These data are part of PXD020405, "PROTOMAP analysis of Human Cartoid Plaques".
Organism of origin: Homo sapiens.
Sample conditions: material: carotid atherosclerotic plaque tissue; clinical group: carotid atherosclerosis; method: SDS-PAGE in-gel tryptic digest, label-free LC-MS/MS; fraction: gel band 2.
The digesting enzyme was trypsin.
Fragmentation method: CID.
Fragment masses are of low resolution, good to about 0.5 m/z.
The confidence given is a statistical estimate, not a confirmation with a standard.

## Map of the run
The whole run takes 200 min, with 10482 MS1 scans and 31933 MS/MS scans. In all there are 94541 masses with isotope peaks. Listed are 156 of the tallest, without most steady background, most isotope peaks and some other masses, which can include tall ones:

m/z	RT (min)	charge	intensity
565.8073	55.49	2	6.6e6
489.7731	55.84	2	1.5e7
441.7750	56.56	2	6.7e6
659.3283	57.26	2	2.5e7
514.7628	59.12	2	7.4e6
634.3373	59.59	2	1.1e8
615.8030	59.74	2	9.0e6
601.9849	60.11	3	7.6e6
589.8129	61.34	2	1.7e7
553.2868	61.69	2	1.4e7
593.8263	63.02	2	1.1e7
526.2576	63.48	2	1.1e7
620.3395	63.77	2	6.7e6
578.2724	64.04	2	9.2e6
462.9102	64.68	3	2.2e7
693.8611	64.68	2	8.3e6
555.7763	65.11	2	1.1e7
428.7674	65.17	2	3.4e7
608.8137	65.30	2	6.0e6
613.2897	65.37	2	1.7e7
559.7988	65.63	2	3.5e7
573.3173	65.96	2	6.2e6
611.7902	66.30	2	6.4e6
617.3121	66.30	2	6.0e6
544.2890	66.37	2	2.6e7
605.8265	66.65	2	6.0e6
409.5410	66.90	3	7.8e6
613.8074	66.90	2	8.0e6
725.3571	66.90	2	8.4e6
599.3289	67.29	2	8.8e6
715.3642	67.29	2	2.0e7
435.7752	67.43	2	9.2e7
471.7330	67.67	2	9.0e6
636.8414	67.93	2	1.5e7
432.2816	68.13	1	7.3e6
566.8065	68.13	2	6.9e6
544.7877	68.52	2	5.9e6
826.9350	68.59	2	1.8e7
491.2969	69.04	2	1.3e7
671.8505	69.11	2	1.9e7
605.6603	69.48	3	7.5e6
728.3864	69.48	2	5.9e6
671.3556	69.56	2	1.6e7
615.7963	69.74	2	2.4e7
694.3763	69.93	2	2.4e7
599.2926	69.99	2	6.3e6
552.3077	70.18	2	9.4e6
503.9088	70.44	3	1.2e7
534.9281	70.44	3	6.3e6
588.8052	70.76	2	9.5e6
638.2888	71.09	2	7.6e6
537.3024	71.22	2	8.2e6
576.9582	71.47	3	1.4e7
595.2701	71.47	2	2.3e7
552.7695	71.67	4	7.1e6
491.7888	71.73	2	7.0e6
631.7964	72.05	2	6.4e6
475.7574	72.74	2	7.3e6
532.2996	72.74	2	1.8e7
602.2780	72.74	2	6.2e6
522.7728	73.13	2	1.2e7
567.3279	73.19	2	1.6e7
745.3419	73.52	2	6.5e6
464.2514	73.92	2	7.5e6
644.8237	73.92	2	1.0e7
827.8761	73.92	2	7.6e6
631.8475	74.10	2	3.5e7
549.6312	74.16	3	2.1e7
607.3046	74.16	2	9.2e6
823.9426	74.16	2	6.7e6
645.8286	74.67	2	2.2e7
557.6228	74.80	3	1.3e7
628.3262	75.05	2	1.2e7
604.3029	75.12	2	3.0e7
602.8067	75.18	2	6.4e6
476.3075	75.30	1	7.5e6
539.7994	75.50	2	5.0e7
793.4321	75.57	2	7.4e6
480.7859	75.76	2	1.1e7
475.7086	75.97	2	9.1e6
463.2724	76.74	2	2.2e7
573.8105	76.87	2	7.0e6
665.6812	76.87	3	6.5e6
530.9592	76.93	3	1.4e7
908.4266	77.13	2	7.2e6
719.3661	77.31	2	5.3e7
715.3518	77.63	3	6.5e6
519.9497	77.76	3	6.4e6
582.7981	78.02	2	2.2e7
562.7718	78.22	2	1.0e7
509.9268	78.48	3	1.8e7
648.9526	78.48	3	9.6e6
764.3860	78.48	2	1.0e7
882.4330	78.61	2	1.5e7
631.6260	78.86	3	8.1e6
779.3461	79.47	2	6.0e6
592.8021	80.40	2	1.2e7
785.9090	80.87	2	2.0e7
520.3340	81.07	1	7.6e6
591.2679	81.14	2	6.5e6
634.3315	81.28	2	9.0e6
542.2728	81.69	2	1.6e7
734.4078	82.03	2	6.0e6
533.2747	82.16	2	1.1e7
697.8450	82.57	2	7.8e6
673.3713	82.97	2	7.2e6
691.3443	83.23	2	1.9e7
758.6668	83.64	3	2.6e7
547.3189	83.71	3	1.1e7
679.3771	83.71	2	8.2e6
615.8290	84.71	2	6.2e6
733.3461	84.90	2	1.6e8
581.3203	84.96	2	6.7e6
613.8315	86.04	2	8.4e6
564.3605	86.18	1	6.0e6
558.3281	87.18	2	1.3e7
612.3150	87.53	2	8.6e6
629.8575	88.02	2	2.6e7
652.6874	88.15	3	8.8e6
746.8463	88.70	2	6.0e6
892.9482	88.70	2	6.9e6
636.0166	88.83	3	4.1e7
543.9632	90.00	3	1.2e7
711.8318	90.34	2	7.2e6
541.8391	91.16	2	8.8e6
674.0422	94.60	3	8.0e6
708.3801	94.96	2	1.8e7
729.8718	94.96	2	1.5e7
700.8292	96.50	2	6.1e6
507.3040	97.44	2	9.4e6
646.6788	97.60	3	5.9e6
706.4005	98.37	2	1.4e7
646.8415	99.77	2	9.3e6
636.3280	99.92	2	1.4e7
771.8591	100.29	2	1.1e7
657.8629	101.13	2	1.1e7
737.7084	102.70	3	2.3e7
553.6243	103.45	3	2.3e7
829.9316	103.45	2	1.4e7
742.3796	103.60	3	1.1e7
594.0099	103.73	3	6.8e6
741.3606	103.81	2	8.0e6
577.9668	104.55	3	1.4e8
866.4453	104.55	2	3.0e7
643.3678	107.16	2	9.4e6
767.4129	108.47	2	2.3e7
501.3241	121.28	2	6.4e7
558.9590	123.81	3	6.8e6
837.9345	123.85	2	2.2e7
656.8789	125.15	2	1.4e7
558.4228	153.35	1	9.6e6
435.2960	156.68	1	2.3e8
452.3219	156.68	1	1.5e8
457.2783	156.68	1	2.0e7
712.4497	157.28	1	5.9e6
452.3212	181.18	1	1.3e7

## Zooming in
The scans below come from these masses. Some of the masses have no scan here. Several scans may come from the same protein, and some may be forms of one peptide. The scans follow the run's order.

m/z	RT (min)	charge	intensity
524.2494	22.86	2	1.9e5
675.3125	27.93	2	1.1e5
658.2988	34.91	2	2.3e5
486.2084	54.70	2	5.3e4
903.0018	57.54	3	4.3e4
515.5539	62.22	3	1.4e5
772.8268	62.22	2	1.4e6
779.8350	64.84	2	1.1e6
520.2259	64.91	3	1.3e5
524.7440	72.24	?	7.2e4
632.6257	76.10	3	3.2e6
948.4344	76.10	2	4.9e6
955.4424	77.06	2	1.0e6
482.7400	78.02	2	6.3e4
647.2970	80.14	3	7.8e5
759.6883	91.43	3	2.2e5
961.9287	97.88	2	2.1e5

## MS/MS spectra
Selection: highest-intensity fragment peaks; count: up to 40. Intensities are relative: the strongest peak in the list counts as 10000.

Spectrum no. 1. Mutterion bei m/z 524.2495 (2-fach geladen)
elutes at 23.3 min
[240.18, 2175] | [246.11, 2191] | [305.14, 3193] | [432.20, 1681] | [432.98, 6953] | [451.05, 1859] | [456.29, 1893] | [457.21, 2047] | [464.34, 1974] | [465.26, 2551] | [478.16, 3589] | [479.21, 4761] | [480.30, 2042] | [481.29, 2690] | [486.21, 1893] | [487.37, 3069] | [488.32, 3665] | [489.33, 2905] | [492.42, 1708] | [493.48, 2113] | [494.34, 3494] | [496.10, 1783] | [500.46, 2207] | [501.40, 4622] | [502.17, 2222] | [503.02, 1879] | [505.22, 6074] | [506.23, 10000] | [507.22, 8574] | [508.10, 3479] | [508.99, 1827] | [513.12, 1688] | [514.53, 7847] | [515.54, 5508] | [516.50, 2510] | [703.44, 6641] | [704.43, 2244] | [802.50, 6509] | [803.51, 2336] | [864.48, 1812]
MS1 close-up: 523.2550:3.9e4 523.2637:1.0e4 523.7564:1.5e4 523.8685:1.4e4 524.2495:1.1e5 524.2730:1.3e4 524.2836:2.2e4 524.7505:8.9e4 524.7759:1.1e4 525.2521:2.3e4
Potential peptides:
  AC[Propionamide]VGDVQER [90%]
Protein: Thrombospondin-2 (THBS2, P35442)
Peak identities: 432.20: y3 | 703.44: y6 | 802.50: y7 | 246.11: b2 | 704.43: y6 iso1 | 803.51: y7 iso1

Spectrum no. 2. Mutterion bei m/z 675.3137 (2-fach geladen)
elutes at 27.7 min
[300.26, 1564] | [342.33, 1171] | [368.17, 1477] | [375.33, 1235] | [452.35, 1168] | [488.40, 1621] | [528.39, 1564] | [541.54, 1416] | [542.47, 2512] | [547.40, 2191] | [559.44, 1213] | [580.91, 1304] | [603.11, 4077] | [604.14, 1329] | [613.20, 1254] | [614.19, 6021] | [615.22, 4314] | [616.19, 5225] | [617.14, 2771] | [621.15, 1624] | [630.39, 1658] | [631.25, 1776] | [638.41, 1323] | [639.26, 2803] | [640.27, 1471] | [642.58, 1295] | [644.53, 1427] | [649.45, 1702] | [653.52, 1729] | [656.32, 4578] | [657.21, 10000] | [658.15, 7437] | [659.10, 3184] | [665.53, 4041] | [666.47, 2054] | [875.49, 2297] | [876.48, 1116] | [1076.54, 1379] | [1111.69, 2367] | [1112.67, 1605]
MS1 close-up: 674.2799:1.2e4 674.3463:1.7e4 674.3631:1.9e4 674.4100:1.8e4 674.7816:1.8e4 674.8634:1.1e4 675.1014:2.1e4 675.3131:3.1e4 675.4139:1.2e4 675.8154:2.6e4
Potential peptides:
  VC[Propionamide]NSPEPQYGGK [40%]
Protein: Thrombospondin-2 (THBS2, P35442), if the peptide is right
Peak identities: 649.45: y6 | 875.49: y8 | 1076.54: y10 | 876.48: y8 iso1

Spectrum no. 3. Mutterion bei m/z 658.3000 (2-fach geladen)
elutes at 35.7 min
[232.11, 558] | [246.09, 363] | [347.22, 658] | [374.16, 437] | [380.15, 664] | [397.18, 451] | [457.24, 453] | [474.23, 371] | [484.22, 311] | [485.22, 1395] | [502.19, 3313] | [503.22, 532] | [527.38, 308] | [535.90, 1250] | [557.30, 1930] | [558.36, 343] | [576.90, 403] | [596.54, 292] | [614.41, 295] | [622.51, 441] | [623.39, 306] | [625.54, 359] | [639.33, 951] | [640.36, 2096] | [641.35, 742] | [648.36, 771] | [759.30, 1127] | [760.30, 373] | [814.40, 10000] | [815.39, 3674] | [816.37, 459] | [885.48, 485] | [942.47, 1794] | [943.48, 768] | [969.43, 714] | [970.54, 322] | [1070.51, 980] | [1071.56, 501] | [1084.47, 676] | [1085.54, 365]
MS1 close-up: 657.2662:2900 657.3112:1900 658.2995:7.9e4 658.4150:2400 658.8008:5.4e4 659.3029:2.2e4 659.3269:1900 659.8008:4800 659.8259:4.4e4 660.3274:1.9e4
Potential peptides:
  AC[Propionamide]QGAPC[Carbamidomethyl]PIDGR [90%]
Protein: Thrombospondin-2 (THBS2, P35442)
Peak identities: 232.11: y2 | 347.22: y3 | 557.30: y5 | 814.40: y7 | 885.48: y8 | 942.47: y9 | 1070.51: y10 | 535.90: y10++ | 246.09: b2 | 374.16: b3 | 502.19: b5 | 759.30: b7 | 969.43: b9 | 1084.47: b10 | 484.22: b5-H2O | 485.22: b5-NH3 | 474.23: a5 | 503.22: b5 iso1 | 558.36: y5 iso1 | 760.30: b7 iso1 | 815.39: y7 iso1 | 943.48: y9 iso1 | 970.54: b9 iso1 | 1071.56: y10 iso1 | 1085.54: b10 iso1

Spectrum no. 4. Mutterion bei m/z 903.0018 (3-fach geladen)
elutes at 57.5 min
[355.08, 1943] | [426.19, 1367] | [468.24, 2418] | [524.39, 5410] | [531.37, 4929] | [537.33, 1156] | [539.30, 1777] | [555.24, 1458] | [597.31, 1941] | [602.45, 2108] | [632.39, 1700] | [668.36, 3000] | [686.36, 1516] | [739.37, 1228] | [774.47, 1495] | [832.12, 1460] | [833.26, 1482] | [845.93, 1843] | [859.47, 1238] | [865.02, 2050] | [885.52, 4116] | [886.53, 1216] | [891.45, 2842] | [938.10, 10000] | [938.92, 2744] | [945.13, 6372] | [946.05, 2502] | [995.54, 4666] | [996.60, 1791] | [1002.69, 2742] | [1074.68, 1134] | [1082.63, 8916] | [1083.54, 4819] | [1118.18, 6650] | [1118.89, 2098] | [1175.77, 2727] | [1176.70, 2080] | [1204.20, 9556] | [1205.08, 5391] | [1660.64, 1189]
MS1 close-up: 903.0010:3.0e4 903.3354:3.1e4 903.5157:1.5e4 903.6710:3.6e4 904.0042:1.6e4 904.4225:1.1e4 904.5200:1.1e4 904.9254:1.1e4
Potential peptides:
  DGQGDAC[Propionamide]DPDDDNDGVPDDRDNC[Carbamidomethyl]R [40%]
Protein: Thrombospondin-2 (THBS2, P35442), if the peptide is right
Peak identities: 524.39: y8++ | 602.45: y10++ | 774.47: y13++ | 832.12: y14++ | 555.24: y14+++ | 938.10: y16++ | 995.54: y17++ | 1082.63: y18++ | 1118.18: y19++ | 1175.77: y20++ | 1204.20: y21++ | 845.93: y22+++ | 865.02: y23+++ | 833.26: b8 | 1660.64: b16 | 686.36: b13-H2O++

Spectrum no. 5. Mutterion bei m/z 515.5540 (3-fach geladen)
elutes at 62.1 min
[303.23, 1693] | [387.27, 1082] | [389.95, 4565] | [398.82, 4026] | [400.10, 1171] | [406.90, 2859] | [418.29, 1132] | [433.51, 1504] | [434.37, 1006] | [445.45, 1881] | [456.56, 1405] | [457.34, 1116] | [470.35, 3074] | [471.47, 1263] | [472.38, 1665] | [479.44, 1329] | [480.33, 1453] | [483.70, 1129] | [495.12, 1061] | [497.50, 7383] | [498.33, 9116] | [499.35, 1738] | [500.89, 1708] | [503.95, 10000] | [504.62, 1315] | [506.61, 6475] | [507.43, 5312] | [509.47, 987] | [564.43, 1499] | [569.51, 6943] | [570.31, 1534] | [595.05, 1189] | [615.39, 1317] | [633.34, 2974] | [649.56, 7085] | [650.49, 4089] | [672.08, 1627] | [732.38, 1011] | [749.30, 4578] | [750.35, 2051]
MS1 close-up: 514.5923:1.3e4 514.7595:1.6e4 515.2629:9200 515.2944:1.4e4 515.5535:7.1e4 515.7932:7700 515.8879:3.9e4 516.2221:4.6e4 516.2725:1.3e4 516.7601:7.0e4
Potential peptides:
  DNC[Carbamidomethyl]PYVYNTDQR [99%]
Protein: Thrombospondin-2 (THBS2, P35442)
Peak identities: 303.23: y2 | 418.29: y3 | 633.34: y5 | 398.82: y6++ | 749.30: b6 | 564.43: b9++ | 750.35: b6 iso1

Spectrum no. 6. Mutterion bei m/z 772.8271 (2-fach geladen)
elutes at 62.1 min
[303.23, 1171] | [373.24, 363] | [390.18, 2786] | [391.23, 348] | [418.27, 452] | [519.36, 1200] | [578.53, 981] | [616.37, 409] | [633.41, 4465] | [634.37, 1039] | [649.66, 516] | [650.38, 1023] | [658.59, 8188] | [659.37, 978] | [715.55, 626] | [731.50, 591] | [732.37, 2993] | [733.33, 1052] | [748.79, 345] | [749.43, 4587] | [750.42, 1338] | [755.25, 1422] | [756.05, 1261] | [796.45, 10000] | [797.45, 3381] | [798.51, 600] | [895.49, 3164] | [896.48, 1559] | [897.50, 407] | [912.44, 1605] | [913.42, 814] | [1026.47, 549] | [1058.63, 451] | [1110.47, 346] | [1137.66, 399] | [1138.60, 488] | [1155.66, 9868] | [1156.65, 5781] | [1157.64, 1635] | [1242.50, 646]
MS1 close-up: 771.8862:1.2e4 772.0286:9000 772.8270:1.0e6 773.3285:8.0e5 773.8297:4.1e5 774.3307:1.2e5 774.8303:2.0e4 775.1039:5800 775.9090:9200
The same neutral mass as scan 5, in a different charge state and at about the same time. The peaks in common include scan 5's b6, y2, y3 and y5.
Potential peptides:
  DNC[Carbamidomethyl]PYVYNTDQR [99%]
Protein: Thrombospondin-2 (THBS2, P35442)
Peak identities: 303.23: y2 | 418.27: y3 | 519.36: y4 | 633.41: y5 | 796.45: y6 | 895.49: y7 | 1058.63: y8 | 1155.66: y9 | 578.53: y9++ | 658.59: y10++ | 715.55: y11++ | 390.18: b3 | 650.38: b5 | 749.43: b6 | 912.44: b7 | 1026.47: b8 | 1242.50: b10 | 616.37: y5-NH3 | 1137.66: y9-H2O | 1138.60: y9-NH3 | 373.24: b3-NH3 | 731.50: b6-H2O | 732.37: b6-NH3 | 1110.47: b9-NH3 | 391.23: b3 iso1 | 634.37: y5 iso1 | 733.33: b6-NH3 iso1 | 750.42: b6 iso1 | 797.45: y6 iso1 | 896.48: y7 iso1 | 913.42: b7 iso1 | 1156.65: y9 iso1

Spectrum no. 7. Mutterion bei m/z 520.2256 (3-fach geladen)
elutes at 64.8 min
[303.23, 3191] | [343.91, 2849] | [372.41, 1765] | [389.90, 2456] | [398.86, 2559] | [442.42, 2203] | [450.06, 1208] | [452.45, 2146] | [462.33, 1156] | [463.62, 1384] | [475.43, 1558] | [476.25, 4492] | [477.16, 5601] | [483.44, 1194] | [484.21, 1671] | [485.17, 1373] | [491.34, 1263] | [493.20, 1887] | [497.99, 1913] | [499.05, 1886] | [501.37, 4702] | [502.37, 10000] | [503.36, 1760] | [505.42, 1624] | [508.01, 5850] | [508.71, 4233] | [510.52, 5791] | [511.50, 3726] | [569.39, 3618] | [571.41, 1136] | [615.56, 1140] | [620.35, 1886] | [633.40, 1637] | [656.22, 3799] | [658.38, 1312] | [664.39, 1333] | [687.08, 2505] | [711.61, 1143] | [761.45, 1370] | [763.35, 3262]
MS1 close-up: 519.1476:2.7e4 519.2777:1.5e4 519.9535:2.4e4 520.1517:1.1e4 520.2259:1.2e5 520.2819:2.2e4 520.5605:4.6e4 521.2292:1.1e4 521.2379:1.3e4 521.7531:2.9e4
Potential peptides:
  DNC[Propionamide]PYVYNTDQR [30%]
Protein: Thrombospondin-2 (THBS2, P35442), if the peptide is right
Peak identities: 303.23: y2 | 633.40: y5 | 398.86: y6++ | 664.39: b5 | 763.35: b6 | 571.41: b9++ | 484.21: b4-NH3

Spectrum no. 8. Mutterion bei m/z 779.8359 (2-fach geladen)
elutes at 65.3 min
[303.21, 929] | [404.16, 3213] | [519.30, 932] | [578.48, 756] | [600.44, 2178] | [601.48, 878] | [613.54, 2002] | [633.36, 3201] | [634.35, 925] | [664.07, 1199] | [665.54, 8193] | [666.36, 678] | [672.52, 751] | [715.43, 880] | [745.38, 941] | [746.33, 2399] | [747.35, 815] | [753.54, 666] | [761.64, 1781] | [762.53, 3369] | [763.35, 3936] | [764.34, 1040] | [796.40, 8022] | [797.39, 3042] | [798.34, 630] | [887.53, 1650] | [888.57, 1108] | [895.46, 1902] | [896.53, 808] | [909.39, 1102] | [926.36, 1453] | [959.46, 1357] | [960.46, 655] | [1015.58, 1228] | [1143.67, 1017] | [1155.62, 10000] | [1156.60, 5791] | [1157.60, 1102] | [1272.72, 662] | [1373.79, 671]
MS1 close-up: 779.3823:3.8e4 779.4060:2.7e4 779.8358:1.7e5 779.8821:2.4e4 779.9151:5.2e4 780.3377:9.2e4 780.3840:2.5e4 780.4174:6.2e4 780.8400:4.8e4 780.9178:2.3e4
Potential peptides: unidentified

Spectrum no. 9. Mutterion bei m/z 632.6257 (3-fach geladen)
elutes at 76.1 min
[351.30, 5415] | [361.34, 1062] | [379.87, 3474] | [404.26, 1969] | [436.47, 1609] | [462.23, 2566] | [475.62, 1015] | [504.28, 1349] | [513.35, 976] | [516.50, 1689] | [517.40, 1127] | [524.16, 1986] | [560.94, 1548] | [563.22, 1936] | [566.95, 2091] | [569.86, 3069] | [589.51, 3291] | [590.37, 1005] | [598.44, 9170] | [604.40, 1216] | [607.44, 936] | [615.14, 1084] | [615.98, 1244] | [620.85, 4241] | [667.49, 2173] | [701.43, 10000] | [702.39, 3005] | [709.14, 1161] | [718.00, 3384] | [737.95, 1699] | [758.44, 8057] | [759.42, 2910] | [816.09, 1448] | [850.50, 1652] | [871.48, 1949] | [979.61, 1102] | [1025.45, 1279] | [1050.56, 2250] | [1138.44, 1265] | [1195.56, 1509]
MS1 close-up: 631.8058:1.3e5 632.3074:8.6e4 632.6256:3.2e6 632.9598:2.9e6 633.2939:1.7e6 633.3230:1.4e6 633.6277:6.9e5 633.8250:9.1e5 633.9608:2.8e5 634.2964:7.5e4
Potential peptides:
  SC[Carbamidomethyl]DVTSNTC[Carbamidomethyl]LGPSIQTR [99%]
Protein: Thrombospondin-2 (THBS2, P35442)
Peak identities: 404.26: y3 | 604.40: y5 | 701.43: y6 | 351.30: y6++ | 758.44: y7 | 379.87: y7++ | 871.48: y8 | 436.47: y8++ | 516.50: y9++ | 566.95: y10++ | 667.49: y12++ | 718.00: y13++ | 462.23: b4 | 563.22: b5 | 1025.45: b9 | 513.35: b9++ | 1138.44: b10 | 569.86: b10++ | 1195.56: b11 | 598.44: b11++ | 816.09: y15-H2O++ | 504.28: b9-H2O++ | 560.94: b10-H2O++ | 589.51: b11-H2O++ | 737.95: b14-H2O++ | 702.39: y6 iso1 | 759.42: y7 iso1

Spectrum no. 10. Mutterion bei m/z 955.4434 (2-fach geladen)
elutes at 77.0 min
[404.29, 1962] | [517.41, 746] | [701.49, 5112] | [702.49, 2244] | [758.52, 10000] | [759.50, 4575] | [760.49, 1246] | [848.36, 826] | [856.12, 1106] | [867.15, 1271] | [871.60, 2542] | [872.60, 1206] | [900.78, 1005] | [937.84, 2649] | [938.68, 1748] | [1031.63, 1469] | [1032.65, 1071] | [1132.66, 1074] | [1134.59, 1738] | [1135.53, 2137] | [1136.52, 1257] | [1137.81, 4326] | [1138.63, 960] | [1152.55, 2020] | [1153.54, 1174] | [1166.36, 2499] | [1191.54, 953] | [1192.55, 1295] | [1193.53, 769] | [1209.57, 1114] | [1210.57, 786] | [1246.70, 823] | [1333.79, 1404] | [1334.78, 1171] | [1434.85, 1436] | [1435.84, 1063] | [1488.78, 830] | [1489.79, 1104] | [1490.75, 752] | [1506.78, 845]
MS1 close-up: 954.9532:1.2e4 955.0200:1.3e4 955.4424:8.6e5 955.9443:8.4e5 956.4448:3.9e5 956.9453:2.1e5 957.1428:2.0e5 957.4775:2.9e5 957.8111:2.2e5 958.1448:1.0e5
Relative to scan 9, this peptide measures about 14.02 Da heavier. The peaks in common include that scan's y3, y6, y7 and y8. Shifted by that mass: scan 9's b10 to 1152.55, b11 to 1209.57.
Potential peptides:
  SC[Propionamide]DVTSNTC[Carbamidomethyl]LGPSIQTR [70%]
Protein: Thrombospondin-2 (THBS2, P35442), if the peptide is right
Peak identities: 404.29: y3 | 517.41: y4 | 701.49: y6 | 758.52: y7 | 871.60: y8 | 1031.63: y9 | 1132.66: y10 | 1246.70: y11 | 1333.79: y12 | 1434.85: y13 | 1152.55: b10 | 1209.57: b11 | 1506.78: b14 | 1134.59: b10-H2O | 1135.53: b10-NH3 | 1191.54: b11-H2O | 1192.55: b11-NH3 | 1488.78: b14-H2O | 1489.79: b14-NH3 | 702.49: y6 iso1 | 759.50: y7 iso1 | 872.60: y8 iso1 | 1032.65: y9 iso1 | 1136.52: b10-NH3 iso1 | 1153.54: b10 iso1 | 1193.53: b11-NH3 iso1 | 1210.57: b11 iso1 | 1334.78: y12 iso1 | 1435.84: y13 iso1 | 1490.75: b14-NH3 iso1

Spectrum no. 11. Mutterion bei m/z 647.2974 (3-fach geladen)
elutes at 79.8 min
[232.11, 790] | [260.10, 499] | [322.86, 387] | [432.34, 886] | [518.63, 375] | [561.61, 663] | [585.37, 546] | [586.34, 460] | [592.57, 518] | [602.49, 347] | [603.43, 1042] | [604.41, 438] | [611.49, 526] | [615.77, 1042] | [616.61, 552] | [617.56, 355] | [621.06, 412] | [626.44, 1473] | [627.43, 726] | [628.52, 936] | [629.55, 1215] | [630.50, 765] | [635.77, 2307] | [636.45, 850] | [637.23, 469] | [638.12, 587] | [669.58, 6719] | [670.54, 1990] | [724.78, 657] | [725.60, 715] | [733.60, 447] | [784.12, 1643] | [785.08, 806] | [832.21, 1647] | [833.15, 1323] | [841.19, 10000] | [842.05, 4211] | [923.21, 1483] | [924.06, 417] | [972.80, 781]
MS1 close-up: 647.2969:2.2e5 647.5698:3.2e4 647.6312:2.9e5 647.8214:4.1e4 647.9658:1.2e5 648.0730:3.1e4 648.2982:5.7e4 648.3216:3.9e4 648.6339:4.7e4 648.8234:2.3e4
Potential peptides:
  C[Carbamidomethyl]VNTQPGFHC[Carbamidomethyl]LPC[Carbamidomethyl]PPR [99%]
Protein: Thrombospondin-2 (THBS2, P35442)
Peak identities: 626.44: y5 | 621.06: y10++ | 669.58: y11++ | 733.60: y12++ | 784.12: y13++ | 841.19: y14++ | 260.10: b2 | 603.43: b5 | 585.37: b5-H2O | 232.11: a2 | 832.21: y14-H2O++ or y14-NH3++ | 604.41: b5 iso1 | 627.43: y5 iso1

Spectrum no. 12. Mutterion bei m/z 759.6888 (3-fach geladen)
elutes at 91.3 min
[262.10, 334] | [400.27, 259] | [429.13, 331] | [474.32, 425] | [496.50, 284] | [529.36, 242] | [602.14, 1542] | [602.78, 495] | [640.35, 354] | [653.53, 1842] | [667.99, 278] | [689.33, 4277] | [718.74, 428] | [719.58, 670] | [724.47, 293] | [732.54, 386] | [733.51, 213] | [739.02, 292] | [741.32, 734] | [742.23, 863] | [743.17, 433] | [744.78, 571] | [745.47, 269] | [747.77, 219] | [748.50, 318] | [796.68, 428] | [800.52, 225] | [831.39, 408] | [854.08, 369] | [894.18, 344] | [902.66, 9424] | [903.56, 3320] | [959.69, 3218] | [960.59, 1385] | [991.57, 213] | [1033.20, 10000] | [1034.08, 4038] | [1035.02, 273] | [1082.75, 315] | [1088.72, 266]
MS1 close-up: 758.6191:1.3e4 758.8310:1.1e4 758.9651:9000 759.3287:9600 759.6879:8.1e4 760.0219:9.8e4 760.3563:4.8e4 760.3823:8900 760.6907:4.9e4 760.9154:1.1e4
Potential peptides:
  LVFNPDQEDLDGDGRGDIC[Propionamide]K [30%]
Protein: Thrombospondin-2 (THBS2, P35442), if the peptide is right
Peak identities: 991.57: y9 | 667.99: y12++ | 732.54: y13++ | 854.08: y15++ | 902.66: y16++ | 602.14: y16+++ | 959.69: y17++ | 1033.20: y18++ | 689.33: y18+++ | 1082.75: y19++ | 474.32: b4

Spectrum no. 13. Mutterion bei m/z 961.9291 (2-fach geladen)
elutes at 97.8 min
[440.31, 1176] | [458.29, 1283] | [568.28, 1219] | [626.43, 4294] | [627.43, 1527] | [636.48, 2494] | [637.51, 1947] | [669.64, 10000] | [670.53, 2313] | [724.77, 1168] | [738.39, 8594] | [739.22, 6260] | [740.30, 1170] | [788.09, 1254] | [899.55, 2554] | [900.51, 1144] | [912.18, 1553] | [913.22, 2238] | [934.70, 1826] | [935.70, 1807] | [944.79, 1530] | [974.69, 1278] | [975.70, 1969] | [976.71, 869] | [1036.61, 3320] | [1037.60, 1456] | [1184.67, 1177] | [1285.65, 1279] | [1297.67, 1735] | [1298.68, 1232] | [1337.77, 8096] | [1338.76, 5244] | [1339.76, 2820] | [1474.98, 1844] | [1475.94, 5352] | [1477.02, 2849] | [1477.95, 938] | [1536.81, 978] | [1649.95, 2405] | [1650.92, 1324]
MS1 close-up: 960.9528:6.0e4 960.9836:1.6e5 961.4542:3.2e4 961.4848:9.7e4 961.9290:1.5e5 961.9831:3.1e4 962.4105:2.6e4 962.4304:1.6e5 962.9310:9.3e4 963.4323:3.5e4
Potential peptides:
  C[Carbamidomethyl]VN[Ammonia-loss]TQPGFHC[Carbamidomethyl]LPC[Carbamidomethyl]PPR [30%]
  C[Carbamidomethyl]VNTQ[Ammonia-loss]PGFHC[Carbamidomethyl]LPC[Carbamidomethyl]PPR [10%]
Protein: Thrombospondin-2 (THBS2, P35442), if the peptide is right
Peak identities for the first candidate: 626.43: y5 | 899.55: y7 | 1036.61: y8 | 1337.77: y11 | 669.64: y11++ | 458.29: b4 | 1184.67: b10 | 1297.67: b11 | 440.31: b4-H2O | 568.28: b5-H2O | 1536.81: b13-H2O | 627.43: y5 iso1 | 900.51: y7 iso1 | 1037.60: y8 iso1 | 1298.68: b11 iso1 | 1338.76: y11 iso1

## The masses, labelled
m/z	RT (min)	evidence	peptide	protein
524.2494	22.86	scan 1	AC[Propionamide]VGDVQER	THBS2
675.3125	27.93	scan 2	VC[Propionamide]NSPEPQYGGK (only a guess)	THBS2, if the peptide is right
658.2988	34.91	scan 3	AC[Propionamide]QGAPC[Carbamidomethyl]PIDGR	THBS2
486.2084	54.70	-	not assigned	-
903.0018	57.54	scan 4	DGQGDAC[Propionamide]DPDDDNDGVPDDRDNC[Carbamidomethyl]R (only a guess)	THBS2, if the peptide is right
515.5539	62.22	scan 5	DNC[Carbamidomethyl]PYVYNTDQR	THBS2
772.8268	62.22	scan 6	DNC[Carbamidomethyl]PYVYNTDQR	THBS2
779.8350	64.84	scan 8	not assigned	-
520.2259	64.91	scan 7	DNC[Propionamide]PYVYNTDQR (only a guess)	THBS2, if the peptide is right
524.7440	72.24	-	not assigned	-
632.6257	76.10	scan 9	SC[Carbamidomethyl]DVTSNTC[Carbamidomethyl]LGPSIQTR	THBS2
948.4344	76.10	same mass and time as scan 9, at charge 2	SC[Carbamidomethyl]DVTSNTC[Carbamidomethyl]LGPSIQTR	THBS2
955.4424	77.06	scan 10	SC[Propionamide]DVTSNTC[Carbamidomethyl]LGPSIQTR (uncertain)	THBS2, if the peptide is right
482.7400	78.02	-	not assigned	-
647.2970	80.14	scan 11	C[Carbamidomethyl]VNTQPGFHC[Carbamidomethyl]LPC[Carbamidomethyl]PPR	THBS2
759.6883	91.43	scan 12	LVFNPDQEDLDGDGRGDIC[Propionamide]K (only a guess)	THBS2, if the peptide is right
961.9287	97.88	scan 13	C[Carbamidomethyl]VN[Ammonia-loss]TQPGFHC[Carbamidomethyl]LPC[Carbamidomethyl]PPR (only a guess)	THBS2, if the peptide is right

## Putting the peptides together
- Scans 1, 3, 5, 6, 9 and 11: 5 peptides of Thrombospondin-2 (THBS2, P35442). These scans cover residues 407-423, 485-496, 532-540, 610-625 and 813-824 of its 1172 residues. Scans 2, 4, 7, 10, 12 and 13 may belong here too.